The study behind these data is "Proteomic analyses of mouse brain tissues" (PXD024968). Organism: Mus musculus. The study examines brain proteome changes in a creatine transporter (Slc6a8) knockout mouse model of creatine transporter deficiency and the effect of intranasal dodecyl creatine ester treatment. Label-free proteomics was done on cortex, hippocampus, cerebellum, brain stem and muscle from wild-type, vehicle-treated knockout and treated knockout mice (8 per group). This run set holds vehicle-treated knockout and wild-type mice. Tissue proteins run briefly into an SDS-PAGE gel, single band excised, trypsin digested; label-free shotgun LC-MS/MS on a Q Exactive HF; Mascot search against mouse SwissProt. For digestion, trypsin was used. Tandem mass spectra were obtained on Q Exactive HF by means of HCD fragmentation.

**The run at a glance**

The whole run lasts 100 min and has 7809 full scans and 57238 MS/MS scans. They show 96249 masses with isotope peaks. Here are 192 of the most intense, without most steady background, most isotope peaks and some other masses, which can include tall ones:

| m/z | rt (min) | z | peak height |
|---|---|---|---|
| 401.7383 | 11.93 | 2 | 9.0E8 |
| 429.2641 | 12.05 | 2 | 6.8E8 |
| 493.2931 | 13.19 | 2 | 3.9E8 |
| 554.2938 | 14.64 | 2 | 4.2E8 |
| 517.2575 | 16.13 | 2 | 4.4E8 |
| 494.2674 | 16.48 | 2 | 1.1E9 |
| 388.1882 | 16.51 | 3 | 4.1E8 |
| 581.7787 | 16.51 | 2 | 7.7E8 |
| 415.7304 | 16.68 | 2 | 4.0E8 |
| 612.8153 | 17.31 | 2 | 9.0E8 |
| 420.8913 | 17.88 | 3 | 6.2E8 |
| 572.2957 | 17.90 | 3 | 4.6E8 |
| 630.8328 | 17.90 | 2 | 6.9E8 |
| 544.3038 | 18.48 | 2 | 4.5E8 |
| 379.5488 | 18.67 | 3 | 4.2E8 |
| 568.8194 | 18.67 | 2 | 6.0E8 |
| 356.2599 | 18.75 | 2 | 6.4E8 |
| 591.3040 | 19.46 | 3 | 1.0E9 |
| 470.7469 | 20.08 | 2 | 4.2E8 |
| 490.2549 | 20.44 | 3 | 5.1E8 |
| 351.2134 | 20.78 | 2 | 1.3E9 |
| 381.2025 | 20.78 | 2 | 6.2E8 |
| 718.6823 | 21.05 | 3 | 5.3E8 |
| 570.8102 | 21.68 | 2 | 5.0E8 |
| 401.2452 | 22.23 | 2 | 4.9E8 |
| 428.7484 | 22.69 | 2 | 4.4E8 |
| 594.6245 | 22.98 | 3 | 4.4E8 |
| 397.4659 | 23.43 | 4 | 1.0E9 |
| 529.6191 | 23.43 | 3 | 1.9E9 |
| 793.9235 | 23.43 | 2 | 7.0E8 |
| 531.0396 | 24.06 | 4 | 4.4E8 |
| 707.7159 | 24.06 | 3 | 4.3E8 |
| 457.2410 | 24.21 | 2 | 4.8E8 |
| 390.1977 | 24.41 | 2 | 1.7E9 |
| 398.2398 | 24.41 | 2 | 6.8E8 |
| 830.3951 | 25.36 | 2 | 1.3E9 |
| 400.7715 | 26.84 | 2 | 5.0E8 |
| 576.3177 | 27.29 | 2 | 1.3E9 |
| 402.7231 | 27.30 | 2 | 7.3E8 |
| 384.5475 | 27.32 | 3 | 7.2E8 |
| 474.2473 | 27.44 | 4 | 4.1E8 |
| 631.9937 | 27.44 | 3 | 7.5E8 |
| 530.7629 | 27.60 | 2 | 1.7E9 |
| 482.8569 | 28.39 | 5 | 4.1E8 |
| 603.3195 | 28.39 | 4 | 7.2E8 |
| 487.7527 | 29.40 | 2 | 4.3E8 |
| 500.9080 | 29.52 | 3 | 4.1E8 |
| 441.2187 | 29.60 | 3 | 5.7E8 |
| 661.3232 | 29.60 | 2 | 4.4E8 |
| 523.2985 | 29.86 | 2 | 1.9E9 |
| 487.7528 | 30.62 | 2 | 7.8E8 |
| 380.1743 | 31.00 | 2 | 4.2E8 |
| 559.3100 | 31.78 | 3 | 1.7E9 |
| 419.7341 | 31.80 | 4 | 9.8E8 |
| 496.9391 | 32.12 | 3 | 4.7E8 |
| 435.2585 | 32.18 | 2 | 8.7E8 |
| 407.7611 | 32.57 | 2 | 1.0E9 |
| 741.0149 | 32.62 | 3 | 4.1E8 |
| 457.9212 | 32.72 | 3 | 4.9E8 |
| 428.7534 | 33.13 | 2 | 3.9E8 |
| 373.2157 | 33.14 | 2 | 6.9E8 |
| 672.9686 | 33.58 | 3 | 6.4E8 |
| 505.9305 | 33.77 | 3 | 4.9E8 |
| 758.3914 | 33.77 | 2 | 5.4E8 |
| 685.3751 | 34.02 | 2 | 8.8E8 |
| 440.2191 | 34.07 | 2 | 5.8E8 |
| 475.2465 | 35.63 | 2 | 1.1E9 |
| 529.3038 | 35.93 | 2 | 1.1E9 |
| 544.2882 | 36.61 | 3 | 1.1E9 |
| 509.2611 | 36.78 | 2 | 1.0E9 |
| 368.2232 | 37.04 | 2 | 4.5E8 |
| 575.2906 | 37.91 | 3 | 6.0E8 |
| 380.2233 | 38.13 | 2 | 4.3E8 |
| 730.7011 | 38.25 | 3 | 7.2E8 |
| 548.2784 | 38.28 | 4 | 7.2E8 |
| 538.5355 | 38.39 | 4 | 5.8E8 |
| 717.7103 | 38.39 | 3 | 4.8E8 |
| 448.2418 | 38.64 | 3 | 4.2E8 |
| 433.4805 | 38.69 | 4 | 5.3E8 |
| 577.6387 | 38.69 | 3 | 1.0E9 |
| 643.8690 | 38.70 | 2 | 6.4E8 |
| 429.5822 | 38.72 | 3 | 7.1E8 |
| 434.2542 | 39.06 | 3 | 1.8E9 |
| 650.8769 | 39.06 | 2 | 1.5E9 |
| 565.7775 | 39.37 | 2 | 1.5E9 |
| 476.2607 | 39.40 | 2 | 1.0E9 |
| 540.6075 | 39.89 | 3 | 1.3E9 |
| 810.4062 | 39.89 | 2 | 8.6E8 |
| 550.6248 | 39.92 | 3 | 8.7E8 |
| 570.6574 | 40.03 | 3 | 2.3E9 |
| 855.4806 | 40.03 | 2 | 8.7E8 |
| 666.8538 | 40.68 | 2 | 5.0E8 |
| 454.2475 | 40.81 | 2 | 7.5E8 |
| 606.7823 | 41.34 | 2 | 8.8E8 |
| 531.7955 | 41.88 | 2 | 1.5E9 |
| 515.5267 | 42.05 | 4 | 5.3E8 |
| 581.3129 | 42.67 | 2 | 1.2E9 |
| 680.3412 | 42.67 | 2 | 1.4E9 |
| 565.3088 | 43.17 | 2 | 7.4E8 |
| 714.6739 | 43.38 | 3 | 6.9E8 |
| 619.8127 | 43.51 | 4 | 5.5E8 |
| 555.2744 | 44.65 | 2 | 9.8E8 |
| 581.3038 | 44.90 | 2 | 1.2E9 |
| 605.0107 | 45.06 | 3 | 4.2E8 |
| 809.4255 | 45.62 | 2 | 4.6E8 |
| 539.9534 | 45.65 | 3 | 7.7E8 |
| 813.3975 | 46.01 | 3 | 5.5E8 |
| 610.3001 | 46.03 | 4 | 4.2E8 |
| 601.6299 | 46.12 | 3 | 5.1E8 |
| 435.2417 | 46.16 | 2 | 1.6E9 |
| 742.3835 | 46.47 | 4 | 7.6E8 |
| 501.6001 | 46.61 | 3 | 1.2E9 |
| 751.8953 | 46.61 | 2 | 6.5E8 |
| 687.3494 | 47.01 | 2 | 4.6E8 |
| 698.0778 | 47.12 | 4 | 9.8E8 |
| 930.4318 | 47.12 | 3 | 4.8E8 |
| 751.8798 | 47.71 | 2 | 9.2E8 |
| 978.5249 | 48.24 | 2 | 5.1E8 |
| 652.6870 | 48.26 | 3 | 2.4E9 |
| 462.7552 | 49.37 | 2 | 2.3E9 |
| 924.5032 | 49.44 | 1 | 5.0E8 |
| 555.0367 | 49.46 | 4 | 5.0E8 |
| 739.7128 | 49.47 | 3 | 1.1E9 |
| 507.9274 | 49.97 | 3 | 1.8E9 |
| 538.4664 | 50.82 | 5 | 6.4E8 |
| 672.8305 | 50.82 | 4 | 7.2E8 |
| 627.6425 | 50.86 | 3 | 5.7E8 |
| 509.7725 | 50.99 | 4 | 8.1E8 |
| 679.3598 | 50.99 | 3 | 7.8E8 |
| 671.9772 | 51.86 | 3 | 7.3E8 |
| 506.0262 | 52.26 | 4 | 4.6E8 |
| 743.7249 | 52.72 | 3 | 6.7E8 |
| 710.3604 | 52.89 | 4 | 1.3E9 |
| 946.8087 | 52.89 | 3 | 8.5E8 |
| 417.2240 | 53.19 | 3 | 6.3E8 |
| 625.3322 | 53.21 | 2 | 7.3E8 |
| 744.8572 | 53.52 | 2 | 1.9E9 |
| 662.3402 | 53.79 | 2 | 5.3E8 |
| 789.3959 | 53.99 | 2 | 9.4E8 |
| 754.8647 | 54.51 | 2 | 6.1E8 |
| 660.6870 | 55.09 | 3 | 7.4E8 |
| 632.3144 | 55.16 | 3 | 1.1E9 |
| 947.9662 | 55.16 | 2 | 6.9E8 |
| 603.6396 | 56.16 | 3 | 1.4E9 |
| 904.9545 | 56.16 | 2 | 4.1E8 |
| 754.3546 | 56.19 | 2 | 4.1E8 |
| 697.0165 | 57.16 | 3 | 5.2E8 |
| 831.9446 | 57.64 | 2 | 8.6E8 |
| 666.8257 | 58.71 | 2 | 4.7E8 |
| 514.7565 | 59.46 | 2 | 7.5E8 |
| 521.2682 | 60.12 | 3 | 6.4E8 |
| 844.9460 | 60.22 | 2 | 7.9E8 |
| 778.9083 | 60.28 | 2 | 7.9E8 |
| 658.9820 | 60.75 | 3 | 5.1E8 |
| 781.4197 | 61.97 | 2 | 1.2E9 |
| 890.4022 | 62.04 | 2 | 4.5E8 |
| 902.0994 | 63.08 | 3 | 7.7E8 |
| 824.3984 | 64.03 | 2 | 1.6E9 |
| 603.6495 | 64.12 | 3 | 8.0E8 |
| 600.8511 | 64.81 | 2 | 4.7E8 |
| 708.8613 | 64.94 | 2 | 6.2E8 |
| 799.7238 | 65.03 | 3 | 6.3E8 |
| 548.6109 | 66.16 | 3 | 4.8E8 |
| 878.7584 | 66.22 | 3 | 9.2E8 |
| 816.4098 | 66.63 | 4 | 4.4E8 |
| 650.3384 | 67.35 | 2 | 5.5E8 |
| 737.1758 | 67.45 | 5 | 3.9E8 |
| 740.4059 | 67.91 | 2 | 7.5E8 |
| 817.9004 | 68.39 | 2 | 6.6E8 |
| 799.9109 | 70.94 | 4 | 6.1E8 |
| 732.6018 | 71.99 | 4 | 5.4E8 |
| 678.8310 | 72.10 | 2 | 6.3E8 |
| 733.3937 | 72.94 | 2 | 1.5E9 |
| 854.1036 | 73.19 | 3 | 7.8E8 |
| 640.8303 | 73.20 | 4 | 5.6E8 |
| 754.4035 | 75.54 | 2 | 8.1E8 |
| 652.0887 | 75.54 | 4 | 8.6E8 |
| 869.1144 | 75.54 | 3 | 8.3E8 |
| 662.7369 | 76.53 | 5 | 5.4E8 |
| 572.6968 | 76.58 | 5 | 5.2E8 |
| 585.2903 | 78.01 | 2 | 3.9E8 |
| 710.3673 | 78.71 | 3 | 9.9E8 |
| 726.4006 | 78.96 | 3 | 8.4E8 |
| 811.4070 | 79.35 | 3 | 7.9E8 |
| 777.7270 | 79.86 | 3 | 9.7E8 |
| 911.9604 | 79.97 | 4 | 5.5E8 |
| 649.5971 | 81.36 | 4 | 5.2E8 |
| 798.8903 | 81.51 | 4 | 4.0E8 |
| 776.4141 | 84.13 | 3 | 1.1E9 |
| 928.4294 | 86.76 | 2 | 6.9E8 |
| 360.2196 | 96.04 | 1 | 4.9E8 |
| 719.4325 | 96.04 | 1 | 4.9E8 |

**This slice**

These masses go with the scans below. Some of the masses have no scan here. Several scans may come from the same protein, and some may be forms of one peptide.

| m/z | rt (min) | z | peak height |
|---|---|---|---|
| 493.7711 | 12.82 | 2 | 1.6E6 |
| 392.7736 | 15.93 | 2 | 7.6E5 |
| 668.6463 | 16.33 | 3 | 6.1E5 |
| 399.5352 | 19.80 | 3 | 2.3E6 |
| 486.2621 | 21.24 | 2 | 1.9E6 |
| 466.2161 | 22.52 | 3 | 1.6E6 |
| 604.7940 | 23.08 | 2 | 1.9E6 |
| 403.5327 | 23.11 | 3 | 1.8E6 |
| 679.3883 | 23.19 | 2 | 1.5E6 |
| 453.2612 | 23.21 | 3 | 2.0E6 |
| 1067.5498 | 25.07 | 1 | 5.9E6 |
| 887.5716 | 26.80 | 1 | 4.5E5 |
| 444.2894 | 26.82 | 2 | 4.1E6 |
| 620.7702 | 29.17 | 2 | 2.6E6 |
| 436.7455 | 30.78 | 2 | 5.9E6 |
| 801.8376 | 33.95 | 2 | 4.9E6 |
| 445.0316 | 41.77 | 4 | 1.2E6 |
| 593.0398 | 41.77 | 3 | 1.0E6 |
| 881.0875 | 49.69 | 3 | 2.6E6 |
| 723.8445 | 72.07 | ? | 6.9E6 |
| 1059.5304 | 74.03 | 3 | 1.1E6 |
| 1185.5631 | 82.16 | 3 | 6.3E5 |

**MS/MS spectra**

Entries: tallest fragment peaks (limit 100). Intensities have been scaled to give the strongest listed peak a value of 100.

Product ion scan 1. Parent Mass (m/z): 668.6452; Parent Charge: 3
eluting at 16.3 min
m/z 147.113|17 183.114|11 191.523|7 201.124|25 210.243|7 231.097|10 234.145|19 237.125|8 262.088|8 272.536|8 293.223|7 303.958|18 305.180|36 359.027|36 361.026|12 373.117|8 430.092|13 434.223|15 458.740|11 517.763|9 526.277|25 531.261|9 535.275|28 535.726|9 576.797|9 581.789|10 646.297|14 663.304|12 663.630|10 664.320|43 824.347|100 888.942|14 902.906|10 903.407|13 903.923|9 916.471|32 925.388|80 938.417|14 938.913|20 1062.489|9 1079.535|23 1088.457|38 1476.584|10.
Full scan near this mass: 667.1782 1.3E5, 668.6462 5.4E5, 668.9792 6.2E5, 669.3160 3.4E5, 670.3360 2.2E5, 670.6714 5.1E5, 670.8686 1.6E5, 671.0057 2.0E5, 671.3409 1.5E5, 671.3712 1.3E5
Candidate peptides:
1) KASLKDSGEYTC(cam)ETEASK [very strong, 99%]
From: Obscurin (Obscn, A2AAJ9)
Peaks accounted for: 147.113 y1, 183.114 b2-NH3, 201.124 internal-SL, 231.097 internal-ET, 234.145 y2, 262.088 internal-TC(cam), 305.180 y3, 434.223 y4, 458.740 b9++, 531.261 b10-H2O++, 535.275 y5, 535.726 y9-H2O++, 581.789 b11-H2O++, 646.297 y6-H2O, 664.320 y6, 824.347 y7, 902.906 y16++, 903.407 y16++ isotope, 916.471 b9, 925.388 y8, 938.417 y17++, 938.913 y17++ isotope, 1079.535 b10, 1088.457 y9, 1476.584 y13

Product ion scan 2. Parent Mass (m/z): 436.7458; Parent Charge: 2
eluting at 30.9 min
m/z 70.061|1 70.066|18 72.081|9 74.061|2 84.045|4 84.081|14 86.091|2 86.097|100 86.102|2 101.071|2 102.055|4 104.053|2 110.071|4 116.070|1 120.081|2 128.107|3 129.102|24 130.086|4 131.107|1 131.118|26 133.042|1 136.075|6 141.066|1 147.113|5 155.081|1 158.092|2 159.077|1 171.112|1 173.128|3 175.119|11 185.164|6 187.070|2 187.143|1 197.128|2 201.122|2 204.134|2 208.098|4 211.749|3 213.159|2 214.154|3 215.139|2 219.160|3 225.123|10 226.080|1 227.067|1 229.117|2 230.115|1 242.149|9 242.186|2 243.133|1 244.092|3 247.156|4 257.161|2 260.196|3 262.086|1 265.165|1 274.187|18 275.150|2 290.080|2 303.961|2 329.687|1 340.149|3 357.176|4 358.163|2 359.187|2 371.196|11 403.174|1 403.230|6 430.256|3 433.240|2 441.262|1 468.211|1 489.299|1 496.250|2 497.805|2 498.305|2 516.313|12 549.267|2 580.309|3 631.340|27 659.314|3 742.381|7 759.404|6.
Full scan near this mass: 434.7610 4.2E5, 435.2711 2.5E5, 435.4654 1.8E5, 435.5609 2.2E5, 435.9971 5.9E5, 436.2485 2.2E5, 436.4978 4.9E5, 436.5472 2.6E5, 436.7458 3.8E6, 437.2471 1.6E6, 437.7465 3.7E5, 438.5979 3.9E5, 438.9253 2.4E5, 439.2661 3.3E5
Candidate peptides:
1) LQDLEVR [very strong, 99%]
From: Obscurin (Obscn, A2AAJ9)
Peaks accounted for: 72.081 imm V, 84.045 imm E-H2O, 86.097 imm L/I, 101.071 imm Q, 102.055 imm E, 158.092 y1-NH3, 175.119 y1, 201.122 internal-DL-CO, 214.154 a2, 215.139 internal-LE-CO, 225.123 b2-NH3, 229.117 internal-DL, 242.149 b2, 243.133 internal-LE, 244.092 internal-QD, 257.161 y2-NH3, 274.187 y2, 340.149 b3-NH3, 357.176 b3, 358.163 internal-DLE, 371.196 y6-H2O++, 403.230 y3, 498.305 y4-H2O, 516.313 y4, 631.340 y5, 759.404 y6

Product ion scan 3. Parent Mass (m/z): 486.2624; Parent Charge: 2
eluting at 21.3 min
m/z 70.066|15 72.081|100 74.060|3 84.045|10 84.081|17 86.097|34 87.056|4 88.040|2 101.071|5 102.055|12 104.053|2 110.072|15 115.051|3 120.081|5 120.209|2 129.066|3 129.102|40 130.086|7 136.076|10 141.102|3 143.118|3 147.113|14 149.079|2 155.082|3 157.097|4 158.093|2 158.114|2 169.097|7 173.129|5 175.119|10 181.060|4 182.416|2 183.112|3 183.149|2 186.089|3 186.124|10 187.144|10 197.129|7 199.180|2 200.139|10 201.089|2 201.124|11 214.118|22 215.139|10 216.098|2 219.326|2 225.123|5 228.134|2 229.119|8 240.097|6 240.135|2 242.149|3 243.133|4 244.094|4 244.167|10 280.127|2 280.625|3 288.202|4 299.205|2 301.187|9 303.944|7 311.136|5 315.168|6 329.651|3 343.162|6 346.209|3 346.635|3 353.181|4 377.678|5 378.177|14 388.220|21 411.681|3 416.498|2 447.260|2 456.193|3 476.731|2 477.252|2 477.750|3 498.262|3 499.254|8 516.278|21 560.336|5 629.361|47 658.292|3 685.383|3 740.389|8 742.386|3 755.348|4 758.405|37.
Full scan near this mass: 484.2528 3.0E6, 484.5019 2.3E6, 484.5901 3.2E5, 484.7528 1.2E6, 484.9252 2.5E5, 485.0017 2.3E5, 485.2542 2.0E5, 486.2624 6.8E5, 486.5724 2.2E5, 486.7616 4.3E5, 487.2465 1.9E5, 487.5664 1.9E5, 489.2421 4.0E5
Candidate peptides:
1) GGVELQSGPK [very strong, 99%]
From: Obscurin (Obscn, A2AAJ9)
Peaks accounted for: 70.066 imm P, 72.081 imm V, 84.045 imm E-H2O, 84.081 imm K-NH3, 86.097 imm L/I, 87.056 a2, 101.071 imm Q, 102.055 imm E, 115.051 b2, 129.102 y1-H2O, 130.086 y1-NH3, 147.113 y1, 155.082 internal-GP, 157.097 internal-GV, 186.124 a3, 201.124 internal-VE-CO, 214.118 b3, 215.139 internal-EL-CO, 216.098 internal-QS, 225.123 internal-EL-H2O, 229.119 internal-VE, 242.149 internal-LQ, 243.133 internal-EL, 244.167 y2, 301.187 y3, 315.168 a4, 343.162 b4, 388.220 y4, 477.252 p-H2O++, 477.750 p-NH3++, 498.262 y5-H2O, 499.254 y5-NH3, 516.278 y5, 629.361 y6, 740.389 y7-H2O, 758.405 y7

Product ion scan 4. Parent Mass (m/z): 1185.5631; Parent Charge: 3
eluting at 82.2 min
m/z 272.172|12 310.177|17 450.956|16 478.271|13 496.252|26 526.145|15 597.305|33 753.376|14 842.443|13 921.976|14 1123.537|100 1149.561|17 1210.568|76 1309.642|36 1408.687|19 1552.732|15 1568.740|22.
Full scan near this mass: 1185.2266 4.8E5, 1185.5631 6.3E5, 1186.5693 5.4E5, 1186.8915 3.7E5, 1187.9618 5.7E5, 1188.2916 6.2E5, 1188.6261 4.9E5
Candidate peptides:
1) FTSGLSAMVAEEGQEATFQC(cam)VVSPSDAGVTWYK at M+2 [strong, 85%]
From: Obscurin (Obscn, A2AAJ9)
Peaks accounted for: 310.177 y2, 496.252 y3, 597.305 y4, 1123.537 y10, 1210.568 y11, 1309.642 y12, 1408.687 y13, 1568.740 y14

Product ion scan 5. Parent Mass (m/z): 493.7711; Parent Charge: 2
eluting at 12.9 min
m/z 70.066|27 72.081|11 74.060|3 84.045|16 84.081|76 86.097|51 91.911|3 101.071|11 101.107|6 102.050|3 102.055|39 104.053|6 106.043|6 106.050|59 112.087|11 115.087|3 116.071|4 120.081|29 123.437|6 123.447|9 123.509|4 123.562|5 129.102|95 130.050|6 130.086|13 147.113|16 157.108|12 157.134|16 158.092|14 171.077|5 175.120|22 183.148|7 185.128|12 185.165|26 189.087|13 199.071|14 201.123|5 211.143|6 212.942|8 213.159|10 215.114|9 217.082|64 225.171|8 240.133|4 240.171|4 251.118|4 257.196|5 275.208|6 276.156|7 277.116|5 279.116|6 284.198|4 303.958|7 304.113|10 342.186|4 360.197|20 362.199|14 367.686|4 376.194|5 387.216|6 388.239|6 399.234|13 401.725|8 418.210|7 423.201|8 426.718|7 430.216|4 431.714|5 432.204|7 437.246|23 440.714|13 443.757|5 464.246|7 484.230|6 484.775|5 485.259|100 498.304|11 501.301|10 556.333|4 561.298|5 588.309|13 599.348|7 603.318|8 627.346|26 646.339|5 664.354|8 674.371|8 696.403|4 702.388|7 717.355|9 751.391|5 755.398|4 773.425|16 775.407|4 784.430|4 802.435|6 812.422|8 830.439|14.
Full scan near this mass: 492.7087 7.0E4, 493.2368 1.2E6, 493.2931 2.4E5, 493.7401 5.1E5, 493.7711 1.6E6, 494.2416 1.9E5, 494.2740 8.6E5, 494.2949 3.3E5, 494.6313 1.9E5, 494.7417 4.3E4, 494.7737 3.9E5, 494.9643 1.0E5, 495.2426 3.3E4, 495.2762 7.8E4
Candidate peptides:
1) RLEVEQGR [very strong, 99%]
From: a variant or close relative of Obscurin (Obscn, A2AAJ9)
Peaks accounted for: 72.081 imm V, 84.045 imm E-H2O, 86.097 imm L/I, 101.071 imm Q, 102.055 imm E, 112.087 imm R-NH3, 157.108 y1-H2O, 158.092 y1-NH3, 175.120 y1, 215.114 y2-NH3, 342.186 y3-H2O, 360.197 y3, 399.234 b3, 484.775 p-H2O++, 485.259 p-NH3++, 498.304 b4, 588.309 y5, 599.348 a5, 627.346 b5, 717.355 y6, 755.398 b6, 784.430 a7, 812.422 b7, 830.439 y7

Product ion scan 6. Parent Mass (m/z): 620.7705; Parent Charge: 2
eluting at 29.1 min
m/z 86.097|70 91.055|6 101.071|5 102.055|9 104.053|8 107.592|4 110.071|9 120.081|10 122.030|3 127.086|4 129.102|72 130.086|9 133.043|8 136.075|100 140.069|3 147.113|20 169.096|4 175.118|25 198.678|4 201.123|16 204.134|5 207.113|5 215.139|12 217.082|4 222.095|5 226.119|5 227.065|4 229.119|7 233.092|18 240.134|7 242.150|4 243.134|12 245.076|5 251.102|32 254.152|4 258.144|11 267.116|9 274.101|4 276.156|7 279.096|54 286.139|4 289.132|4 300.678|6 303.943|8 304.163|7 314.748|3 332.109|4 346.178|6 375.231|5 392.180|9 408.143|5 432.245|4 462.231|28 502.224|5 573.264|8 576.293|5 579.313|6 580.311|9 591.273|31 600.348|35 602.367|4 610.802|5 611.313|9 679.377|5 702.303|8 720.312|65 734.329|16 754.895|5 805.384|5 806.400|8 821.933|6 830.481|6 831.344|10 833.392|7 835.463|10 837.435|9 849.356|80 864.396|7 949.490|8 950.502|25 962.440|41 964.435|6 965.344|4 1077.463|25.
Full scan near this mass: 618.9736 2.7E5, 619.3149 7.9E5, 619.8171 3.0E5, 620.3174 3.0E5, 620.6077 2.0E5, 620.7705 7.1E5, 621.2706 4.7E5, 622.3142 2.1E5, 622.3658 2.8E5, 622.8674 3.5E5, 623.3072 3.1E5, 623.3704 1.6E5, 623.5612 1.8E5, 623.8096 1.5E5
Candidate peptides:
1) YDIEEEGTER [very strong, 99%]
From: Obscurin (Obscn, A2AAJ9)
Peaks accounted for: 86.097 imm L/I, 102.055 imm E, 136.075 imm Y, 175.118 y1, 201.123 internal-DI-CO, 215.139 internal-IE-CO, 229.119 internal-DI, 243.134 internal-IE, 251.102 a2, 279.096 b2, 304.163 y2, 392.180 b3, 462.231 y4, 573.264 y5-H2O, 591.273 y5, 702.303 y6-H2O, 720.312 y6, 831.344 y7-H2O, 849.356 y7, 962.440 y8, 1077.463 y9

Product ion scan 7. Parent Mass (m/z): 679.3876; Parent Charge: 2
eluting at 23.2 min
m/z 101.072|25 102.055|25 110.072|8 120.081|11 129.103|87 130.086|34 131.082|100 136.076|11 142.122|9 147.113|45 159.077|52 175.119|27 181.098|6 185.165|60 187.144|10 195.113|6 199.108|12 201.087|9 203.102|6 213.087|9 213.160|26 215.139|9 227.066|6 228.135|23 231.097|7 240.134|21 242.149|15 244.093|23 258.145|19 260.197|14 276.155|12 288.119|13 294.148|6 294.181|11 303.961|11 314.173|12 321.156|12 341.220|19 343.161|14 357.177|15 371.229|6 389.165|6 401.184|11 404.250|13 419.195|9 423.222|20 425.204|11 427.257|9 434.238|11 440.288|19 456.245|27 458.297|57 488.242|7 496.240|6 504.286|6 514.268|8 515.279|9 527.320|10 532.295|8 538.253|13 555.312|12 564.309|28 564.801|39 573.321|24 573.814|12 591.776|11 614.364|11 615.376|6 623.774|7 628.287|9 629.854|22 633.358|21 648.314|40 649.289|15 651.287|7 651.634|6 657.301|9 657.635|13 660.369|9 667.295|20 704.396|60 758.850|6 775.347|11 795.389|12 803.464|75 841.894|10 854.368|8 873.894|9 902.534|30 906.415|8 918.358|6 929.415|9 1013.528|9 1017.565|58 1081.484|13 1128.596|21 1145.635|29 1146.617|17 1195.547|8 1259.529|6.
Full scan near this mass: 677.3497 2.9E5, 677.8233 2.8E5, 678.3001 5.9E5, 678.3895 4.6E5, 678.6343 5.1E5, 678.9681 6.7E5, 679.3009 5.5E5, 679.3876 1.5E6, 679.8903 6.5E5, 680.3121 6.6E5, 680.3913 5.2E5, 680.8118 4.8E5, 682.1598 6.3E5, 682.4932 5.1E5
Candidate peptides:
1) VLQDVVATQKEK [very strong, 99%]
From: Obscurin (Obscn, A2AAJ9)
Peaks accounted for: 101.072 imm Q, 102.055 imm E, 129.103 y1-H2O, 130.086 y1-NH3, 147.113 y1, 185.165 a2, 213.160 b2, 258.145 y2-H2O, 276.155 y2, 314.173 internal-DVV, 341.220 b3, 343.161 internal-QDV, 357.177 internal-LQD, 371.229 internal-VVAT, 404.250 y3, 456.245 b4, 515.279 y4-NH3, 527.320 a5, 555.312 b5, 564.309 y10-H2O++, 564.801 y10-NH3++, 573.321 y10++, 629.854 y11++, 633.358 y5, 704.396 y6, 803.464 y7, 902.534 y8, 1017.565 y9, 1128.596 y10-NH3, 1145.635 y10
Probable co-eluting peptide: SAETEKEMANM(ox)KEDFEK [z=3] - 159.077 b2, 288.119 b3, 389.165 b4, 423.222 y3, 538.253 y4, 667.295 y5, 775.347 b7, 795.389 y6

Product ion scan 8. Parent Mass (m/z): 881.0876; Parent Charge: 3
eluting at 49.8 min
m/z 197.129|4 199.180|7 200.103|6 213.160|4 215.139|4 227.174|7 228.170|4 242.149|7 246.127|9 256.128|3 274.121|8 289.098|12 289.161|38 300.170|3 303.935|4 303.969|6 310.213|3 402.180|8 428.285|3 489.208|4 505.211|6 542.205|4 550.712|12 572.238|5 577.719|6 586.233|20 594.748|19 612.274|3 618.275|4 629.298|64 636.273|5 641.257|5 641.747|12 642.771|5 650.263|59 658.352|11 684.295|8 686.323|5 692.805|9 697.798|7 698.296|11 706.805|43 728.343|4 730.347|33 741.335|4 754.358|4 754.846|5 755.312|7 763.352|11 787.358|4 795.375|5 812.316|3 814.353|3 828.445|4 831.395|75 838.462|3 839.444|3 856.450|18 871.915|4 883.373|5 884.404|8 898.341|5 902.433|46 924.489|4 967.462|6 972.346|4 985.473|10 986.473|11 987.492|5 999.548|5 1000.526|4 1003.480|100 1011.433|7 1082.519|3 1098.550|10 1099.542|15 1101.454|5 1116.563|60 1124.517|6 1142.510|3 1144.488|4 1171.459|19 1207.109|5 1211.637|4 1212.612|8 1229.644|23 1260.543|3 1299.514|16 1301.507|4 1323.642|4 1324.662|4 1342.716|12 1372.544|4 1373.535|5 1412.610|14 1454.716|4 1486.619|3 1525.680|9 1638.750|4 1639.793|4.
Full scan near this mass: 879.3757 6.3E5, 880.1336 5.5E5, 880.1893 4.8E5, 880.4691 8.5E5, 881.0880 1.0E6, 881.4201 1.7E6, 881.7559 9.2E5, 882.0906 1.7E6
Candidate peptides:
1) C(cam)QLSHEGC(cam)QAQLLITATTPQDGGR [very strong, 99%]
From: Obscurin (Obscn, A2AAJ9)
Peaks accounted for: 197.129 internal-IT-H2O, 199.180 internal-LL-CO, 200.103 internal-QA, 215.139 internal-IT, 227.174 internal-LL, 242.149 internal-QL, 289.098 b2, 289.161 y3, 402.180 b3, 489.208 b4, 542.205 b9-NH3++, 550.712 b9++, 577.719 b10-NH3++, 586.233 b10++, 612.274 y6-NH3, 629.298 y6, 641.257 b11-H2O++, 641.747 b11-NH3++, 650.263 b11++, 697.798 b12-H2O++, 698.296 b12-NH3++, 706.805 b12++, 730.347 y7, 755.312 b6, 763.352 b13++, 831.395 y8, 902.433 y9, 985.473 y10-H2O, 986.473 y10-H2O isotope, 1003.480 y10, 1098.550 y11-H2O, 1099.542 y11-NH3, 1116.563 y11, 1171.459 b10, 1211.637 y12-H2O, 1212.612 y12-NH3, 1229.644 y12, 1299.514 b11, 1342.716 y13, 1412.610 b12, 1525.680 b13, 1638.750 b14

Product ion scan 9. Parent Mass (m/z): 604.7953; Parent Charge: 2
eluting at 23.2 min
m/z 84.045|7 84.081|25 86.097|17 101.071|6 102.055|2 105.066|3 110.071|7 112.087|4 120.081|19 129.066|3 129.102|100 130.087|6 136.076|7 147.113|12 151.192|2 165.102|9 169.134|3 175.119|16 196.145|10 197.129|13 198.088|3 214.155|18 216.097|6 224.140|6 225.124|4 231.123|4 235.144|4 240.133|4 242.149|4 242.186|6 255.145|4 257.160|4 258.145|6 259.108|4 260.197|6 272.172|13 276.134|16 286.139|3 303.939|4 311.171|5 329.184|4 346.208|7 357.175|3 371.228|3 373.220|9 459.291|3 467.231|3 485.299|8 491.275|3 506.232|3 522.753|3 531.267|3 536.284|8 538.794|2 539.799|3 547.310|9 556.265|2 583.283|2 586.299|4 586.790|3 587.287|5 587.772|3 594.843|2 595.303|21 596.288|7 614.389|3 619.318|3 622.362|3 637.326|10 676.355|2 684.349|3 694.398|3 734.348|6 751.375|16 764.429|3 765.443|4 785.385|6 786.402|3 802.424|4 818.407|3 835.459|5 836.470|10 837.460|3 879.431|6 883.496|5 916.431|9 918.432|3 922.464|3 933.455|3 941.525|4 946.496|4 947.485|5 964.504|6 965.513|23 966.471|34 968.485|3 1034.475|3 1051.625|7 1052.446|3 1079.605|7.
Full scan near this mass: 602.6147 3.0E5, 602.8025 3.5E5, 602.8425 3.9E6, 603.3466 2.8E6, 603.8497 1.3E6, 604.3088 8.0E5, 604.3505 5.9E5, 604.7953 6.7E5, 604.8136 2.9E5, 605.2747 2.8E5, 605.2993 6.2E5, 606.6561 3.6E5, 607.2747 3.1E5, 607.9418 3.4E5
Candidate peptides:
1) FQMTSEGPRR [strong, 90%]
From: Obscurin (Obscn, A2AAJ9)
Peaks accounted for: 84.045 imm E-H2O, 101.071 imm Q, 102.055 imm E, 112.087 imm R-NH3, 120.081 imm F, 175.119 y1, 259.108 b2-NH3, 276.134 b2, 467.231 y8++, 485.299 y4, 522.753 y9-NH3++, 531.267 y9++, 596.288 p-NH3++, 684.349 y6-NH3, 785.385 y7-NH3, 802.424 y7, 916.431 y8-NH3, 933.455 y8, 1034.475 b9
Probable co-eluting peptide: IKEAAAYIAQK [z=2] - 147.113 y1, 242.186 b2, 346.208 y3, 371.228 b3, 459.291 y4, 764.429 y7

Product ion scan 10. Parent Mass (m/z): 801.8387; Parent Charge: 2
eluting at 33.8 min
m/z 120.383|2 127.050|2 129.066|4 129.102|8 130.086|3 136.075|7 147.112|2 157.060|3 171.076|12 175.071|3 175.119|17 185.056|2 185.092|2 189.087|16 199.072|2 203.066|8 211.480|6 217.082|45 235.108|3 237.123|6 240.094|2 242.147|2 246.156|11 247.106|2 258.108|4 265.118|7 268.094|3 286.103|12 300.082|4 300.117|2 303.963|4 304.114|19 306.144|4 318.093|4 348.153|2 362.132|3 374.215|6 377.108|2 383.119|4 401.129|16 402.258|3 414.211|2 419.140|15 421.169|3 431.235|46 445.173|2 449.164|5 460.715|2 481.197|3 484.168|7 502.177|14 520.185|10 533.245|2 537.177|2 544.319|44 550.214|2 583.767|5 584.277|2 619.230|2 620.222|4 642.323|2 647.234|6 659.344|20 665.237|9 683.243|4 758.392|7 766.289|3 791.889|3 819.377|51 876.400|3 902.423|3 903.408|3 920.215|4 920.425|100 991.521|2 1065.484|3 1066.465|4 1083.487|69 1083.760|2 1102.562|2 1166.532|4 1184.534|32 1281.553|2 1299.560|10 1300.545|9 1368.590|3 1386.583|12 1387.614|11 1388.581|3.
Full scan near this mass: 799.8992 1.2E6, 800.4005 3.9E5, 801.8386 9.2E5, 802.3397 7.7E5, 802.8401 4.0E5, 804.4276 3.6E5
Candidate peptides:
1) TDSDTYTC(cam)DIGQAR [very strong, 99%]
From: Obscurin (Obscn, A2AAJ9)
Peaks accounted for: 136.075 imm Y, 175.071 internal-DS-CO, 175.119 y1, 185.056 internal-DS-H2O, 189.087 a2, 199.072 b2-H2O, 203.066 internal-DS, 217.082 b2, 237.123 internal-TY-CO, 246.156 y2, 247.106 internal-TY-H2O, 265.118 internal-TY, 286.103 b3-H2O, 300.082 internal-DSD-H2O, 304.114 b3, 318.093 internal-DSD, 374.215 y3, 401.129 b4-H2O, 414.211 y4-NH3, 419.140 b4, 431.235 y4, 460.715 y8++, 502.177 b5-H2O, 520.185 b5, 533.245 y9-H2O++, 544.319 y5, 583.767 y10-H2O++, 642.323 y6-NH3, 659.344 y6, 665.237 b6-H2O, 766.289 b7-H2O, 819.377 y7, 920.425 y8, 1065.484 y9-H2O, 1066.465 y9-NH3, 1083.487 y9, 1166.532 y10-H2O, 1184.534 y10, 1281.553 y11-H2O, 1299.560 y11, 1368.590 y12-H2O, 1386.583 y12

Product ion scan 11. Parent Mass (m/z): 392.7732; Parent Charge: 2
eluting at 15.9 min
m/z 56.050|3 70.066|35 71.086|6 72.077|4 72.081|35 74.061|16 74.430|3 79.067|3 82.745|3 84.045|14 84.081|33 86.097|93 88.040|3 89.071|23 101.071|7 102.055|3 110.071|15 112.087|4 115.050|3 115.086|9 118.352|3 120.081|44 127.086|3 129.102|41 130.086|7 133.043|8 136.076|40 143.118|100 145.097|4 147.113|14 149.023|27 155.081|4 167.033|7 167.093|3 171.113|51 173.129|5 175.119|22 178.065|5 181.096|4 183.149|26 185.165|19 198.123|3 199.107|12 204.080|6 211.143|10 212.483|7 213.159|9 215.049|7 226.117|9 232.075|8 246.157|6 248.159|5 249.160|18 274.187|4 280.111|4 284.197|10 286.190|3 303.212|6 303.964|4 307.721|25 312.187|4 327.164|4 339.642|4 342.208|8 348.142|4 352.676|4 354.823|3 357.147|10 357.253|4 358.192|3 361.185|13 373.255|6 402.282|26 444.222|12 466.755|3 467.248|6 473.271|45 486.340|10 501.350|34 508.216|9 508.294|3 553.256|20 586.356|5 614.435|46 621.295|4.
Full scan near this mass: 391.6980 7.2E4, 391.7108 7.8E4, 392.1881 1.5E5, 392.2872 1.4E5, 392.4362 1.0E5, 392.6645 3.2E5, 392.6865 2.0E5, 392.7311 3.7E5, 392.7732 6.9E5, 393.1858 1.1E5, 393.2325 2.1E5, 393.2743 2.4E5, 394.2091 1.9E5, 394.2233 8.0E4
Candidate peptides:
1) AVLVVRK [very strong, 99%]
From: Obscurin (Obscn, A2AAJ9)
Peaks accounted for: 72.081 imm V, 84.081 imm K-NH3, 86.097 imm L/I, 112.087 imm R-NH3, 129.102 y1-H2O, 130.086 y1-NH3, 143.118 a2, 147.113 y1, 171.113 b2, 284.197 b3, 286.190 y2-NH3, 303.212 y2, 307.721 y5++, 357.253 y6++, 402.282 y3, 501.350 y4, 614.435 y5

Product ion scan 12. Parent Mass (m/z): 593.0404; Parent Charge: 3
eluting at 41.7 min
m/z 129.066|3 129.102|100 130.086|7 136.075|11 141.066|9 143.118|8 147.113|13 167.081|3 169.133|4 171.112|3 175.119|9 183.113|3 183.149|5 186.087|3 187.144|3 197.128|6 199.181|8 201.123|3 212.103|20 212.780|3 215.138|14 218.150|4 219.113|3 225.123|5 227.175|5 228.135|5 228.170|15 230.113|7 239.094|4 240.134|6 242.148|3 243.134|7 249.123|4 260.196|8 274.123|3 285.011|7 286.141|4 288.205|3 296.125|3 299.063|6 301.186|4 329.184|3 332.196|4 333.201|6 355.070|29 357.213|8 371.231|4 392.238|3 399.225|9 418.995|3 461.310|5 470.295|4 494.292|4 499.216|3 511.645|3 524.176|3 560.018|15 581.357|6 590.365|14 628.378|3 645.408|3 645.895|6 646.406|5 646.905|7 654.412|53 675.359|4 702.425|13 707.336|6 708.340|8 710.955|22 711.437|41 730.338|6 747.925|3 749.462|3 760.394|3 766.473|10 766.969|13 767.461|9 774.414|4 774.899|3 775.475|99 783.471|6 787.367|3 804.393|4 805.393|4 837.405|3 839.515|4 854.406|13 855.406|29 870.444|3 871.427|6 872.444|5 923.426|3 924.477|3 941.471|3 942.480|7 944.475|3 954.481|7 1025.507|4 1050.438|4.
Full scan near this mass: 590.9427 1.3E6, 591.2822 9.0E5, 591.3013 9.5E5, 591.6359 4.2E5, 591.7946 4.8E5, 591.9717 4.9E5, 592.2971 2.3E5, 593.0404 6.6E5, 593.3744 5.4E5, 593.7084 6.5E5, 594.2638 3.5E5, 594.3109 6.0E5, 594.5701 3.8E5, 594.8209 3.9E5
Candidate peptides:
1) VKELPVTLLRPLRDK [very strong, 99%]
From: Obscurin (Obscn, A2AAJ9)
Peaks accounted for: 129.102 y1-H2O, 130.086 y1-NH3, 147.113 y1, 228.170 b2, 357.213 b3, 371.231 internal-KEL, 470.295 b4, 560.018 y14+++, 628.378 y5, 645.408 y11-H2O++, 645.895 y11-NH3++, 654.412 y11++, 710.955 y12++, 749.462 b7-H2O, 766.473 y6-H2O, 766.969 y13-NH3++, 767.461 b7, 775.475 y13++, 839.515 y14++
Probable co-eluting peptide: GTAVFTC(cam)DIAK [z=2] - 218.150 y2, 230.113 b3, 329.184 b4, 707.336 y6, 854.406 y7

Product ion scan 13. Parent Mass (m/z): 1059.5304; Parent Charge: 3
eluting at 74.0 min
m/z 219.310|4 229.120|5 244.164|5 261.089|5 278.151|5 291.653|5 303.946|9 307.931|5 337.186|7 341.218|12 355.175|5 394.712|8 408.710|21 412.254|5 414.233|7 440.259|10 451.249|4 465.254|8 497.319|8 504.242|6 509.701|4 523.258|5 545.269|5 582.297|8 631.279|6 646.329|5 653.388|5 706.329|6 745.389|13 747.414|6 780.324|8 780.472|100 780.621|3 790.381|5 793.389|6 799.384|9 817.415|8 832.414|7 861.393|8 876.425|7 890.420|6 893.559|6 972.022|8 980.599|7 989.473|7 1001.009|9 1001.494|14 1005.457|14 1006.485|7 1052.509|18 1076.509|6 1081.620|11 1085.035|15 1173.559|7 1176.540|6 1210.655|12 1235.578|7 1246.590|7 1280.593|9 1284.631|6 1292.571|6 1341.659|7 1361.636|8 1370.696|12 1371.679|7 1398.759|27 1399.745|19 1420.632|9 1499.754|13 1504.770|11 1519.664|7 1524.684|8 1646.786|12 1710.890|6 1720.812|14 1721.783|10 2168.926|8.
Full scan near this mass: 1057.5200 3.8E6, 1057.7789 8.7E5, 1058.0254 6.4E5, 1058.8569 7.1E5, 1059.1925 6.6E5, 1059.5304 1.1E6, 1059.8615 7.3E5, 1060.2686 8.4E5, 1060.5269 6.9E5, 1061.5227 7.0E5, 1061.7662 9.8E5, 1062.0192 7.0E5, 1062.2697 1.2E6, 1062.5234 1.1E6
Candidate peptides:
1) GLKDMTVMEPAPAWFEC(cam)ETSIPSVRPPK at M+3 [very strong, 99%]
From: Obscurin (Obscn, A2AAJ9)
Peaks accounted for: 244.164 y2, 261.089 internal-ME, 337.186 internal-PAPA, 341.218 y3, 355.175 internal-PAW, 414.233 b4, 440.259 internal-PSVR, 497.319 y4, 545.269 b5, 646.329 b6, 745.389 b7, 780.472 y7, 876.425 b8, 893.559 y8, 980.599 y9, 1001.009 y17++, 1005.457 b9, 1052.509 p-H2O+++, 1076.509 y19-NH3++, 1081.620 y10, 1085.035 y19++, 1173.559 b11, 1280.593 b23-H2O++, 1341.659 b13, 1370.696 y12, 1371.679 y24-H2O++, 1499.754 y13

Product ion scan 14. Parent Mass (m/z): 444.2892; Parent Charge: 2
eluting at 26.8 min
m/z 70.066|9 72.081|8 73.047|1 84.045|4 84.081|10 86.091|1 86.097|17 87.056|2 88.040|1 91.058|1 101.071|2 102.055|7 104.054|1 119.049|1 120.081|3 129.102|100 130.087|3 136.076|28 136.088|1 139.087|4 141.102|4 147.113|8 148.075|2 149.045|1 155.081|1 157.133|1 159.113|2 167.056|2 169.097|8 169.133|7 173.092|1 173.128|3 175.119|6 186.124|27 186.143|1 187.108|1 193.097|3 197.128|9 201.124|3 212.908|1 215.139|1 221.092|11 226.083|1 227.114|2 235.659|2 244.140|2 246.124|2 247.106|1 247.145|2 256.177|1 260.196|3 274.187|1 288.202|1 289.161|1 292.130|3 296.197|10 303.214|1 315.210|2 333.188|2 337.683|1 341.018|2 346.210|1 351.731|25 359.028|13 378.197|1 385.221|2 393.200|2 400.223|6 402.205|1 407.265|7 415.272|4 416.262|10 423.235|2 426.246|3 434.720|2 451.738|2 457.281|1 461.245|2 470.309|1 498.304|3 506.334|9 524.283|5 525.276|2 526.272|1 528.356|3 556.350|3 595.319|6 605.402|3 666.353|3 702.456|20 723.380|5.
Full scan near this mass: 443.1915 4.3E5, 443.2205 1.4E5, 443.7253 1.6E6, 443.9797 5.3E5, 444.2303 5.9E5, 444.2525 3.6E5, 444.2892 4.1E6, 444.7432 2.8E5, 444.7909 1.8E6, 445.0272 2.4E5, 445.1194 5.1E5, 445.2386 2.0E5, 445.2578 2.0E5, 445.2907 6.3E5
Candidate peptides:
1) GKPVVFLK [very strong, 99%]
From: Obscurin (Obscn, A2AAJ9)
Peaks accounted for: 70.066 imm P, 72.081 imm V, 84.081 imm K-NH3, 86.097 imm L/I, 120.081 imm F, 129.102 y1-H2O, 130.087 y1-NH3, 147.113 y1, 169.097 b2-NH3, 186.124 b2, 260.196 y2, 296.197 internal-PVV, 346.210 internal-VVF, 351.731 y6++, 407.265 y3, 506.334 y4, 556.350 internal-PVVFL, 605.402 y5, 702.456 y6
Probable co-eluting peptide: YGAATFTR [z=2] - 175.119 y1, 221.092 b2, 292.130 b3, 423.235 y3, 524.283 y4, 595.319 y5, 666.353 y6, 723.380 y7

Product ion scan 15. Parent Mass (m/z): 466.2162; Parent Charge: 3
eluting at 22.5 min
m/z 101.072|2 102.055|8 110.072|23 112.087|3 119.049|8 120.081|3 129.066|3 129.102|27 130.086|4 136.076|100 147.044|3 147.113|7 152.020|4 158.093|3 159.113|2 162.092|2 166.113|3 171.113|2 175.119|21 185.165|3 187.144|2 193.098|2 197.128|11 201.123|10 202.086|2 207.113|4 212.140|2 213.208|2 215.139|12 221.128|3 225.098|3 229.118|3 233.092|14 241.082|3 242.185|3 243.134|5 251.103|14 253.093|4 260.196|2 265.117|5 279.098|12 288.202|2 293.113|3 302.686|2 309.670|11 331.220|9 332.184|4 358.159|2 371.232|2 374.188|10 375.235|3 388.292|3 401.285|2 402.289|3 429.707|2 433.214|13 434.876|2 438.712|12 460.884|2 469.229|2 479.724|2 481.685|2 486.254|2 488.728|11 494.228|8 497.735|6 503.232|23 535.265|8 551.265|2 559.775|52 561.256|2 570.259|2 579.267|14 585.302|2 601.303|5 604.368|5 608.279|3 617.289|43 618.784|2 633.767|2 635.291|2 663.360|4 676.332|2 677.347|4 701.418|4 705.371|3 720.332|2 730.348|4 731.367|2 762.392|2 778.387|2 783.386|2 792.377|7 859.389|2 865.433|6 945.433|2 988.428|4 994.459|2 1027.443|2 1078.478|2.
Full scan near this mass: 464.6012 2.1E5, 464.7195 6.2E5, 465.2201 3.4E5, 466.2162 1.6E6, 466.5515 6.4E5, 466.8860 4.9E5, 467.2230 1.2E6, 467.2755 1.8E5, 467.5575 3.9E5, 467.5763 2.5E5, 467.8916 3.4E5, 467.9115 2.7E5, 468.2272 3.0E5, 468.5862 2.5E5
Candidate peptides:
1) YDIEEEGTERR [very strong, 99%]
From: Obscurin (Obscn, A2AAJ9)
Peaks accounted for: 102.055 imm E, 112.087 imm R-NH3, 136.076 imm Y, 158.093 y1-NH3, 166.113 y2++, 175.119 y1, 201.123 internal-DI-CO, 215.139 internal-IE-CO, 229.118 internal-DI, 243.134 internal-IE, 251.103 a2, 279.098 b2, 309.670 y5++, 331.220 y2, 358.159 internal-DIE, 374.188 y6++, 429.707 y7-H2O++, 438.712 y7++, 494.228 y8-H2O++, 503.232 y8++, 551.265 y9-NH3++, 559.775 y9++, 601.303 y5-NH3, 608.279 y10-H2O++, 617.289 y10++, 730.348 y6-NH3, 859.389 y7-NH3, 988.428 y8-NH3

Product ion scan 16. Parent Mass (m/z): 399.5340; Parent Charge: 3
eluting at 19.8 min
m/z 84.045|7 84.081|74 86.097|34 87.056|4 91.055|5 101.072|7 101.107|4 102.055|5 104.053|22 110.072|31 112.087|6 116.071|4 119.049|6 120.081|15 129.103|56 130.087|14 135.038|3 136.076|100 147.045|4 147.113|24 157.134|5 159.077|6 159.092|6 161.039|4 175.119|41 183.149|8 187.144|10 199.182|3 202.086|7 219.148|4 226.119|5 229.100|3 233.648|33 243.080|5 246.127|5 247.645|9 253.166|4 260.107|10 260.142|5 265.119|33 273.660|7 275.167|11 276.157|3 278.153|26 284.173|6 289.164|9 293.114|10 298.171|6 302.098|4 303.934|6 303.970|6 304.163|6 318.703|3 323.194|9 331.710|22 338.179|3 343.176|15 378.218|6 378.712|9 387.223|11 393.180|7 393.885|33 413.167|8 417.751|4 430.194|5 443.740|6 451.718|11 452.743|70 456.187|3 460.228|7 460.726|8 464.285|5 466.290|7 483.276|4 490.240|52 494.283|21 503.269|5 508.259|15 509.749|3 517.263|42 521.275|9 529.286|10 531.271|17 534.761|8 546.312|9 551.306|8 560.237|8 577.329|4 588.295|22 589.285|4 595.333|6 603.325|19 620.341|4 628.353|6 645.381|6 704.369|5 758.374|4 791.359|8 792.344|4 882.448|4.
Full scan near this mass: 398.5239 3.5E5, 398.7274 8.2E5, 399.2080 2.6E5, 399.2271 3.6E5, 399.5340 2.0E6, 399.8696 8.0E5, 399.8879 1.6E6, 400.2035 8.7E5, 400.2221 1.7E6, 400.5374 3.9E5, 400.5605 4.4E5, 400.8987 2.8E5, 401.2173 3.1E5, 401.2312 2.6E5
Candidate peptides:
1) YEMQVSAGRR [very strong, 99%]
From: Obscurin (Obscn, A2AAJ9)
Peaks accounted for: 84.045 imm E-H2O, 101.072 imm Q, 102.055 imm E, 104.053 imm M, 112.087 imm R-NH3, 136.076 imm Y, 175.119 y1, 265.119 a2, 273.660 y5++, 293.114 b2, 323.194 y6++, 378.218 y7-H2O++, 378.712 y7-NH3++, 387.223 y7++, 443.740 y8-H2O++, 452.743 y8++, 508.259 y9-H2O++, 517.263 y9++, 529.286 y5-NH3, 546.312 y5, 628.353 y6-NH3, 645.381 y6
Probable co-eluting peptide: LRSHTIWER [z=3] - 304.163 y2, 490.240 y3, 494.283 b4, 595.333 b5, 603.325 y4

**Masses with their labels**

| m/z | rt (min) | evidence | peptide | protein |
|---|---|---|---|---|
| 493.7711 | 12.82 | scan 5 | RLEVEQGR | a variant or close relative of Obscn |
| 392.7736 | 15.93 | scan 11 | AVLVVRK | Obscn |
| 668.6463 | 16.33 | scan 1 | KASLKDSGEYTC(cam)ETEASK | Obscn |
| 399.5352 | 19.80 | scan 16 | YEMQVSAGRR | Obscn |
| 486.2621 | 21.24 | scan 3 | GGVELQSGPK | Obscn |
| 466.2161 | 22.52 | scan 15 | YDIEEEGTERR | Obscn |
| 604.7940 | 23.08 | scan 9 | FQMTSEGPRR | Obscn |
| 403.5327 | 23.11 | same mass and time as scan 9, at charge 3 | FQMTSEGPRR | Obscn |
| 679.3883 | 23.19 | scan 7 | VLQDVVATQKEK | Obscn |
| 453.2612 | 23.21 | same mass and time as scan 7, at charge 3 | VLQDVVATQKEK | Obscn |
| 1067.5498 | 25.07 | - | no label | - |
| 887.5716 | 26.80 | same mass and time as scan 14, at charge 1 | GKPVVFLK | Obscn |
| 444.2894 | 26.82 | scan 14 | GKPVVFLK | Obscn |
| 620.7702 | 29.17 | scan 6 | YDIEEEGTER | Obscn |
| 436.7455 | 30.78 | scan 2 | LQDLEVR | Obscn |
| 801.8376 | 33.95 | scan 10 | TDSDTYTC(cam)DIGQAR | Obscn |
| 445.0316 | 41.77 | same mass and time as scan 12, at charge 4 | VKELPVTLLRPLRDK | Obscn |
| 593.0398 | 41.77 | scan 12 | VKELPVTLLRPLRDK | Obscn |
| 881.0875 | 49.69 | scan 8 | C(cam)QLSHEGC(cam)QAQLLITATTPQDGGR | Obscn |
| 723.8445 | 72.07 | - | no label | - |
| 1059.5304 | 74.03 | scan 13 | GLKDMTVMEPAPAWFEC(cam)ETSIPSVRPPK at M+3 | Obscn |
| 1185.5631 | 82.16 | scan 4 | FTSGLSAMVAEEGQEATFQC(cam)VVSPSDAGVTWYK at M+2 | Obscn |

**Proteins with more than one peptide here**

- Scans 1, 2, 3, 4, 5, 6, 7, 8, 9, 10, 11, 12, 13, 14, 15 and 16: 16 peptides of Obscurin (Obscn, A2AAJ9) or of its close relatives.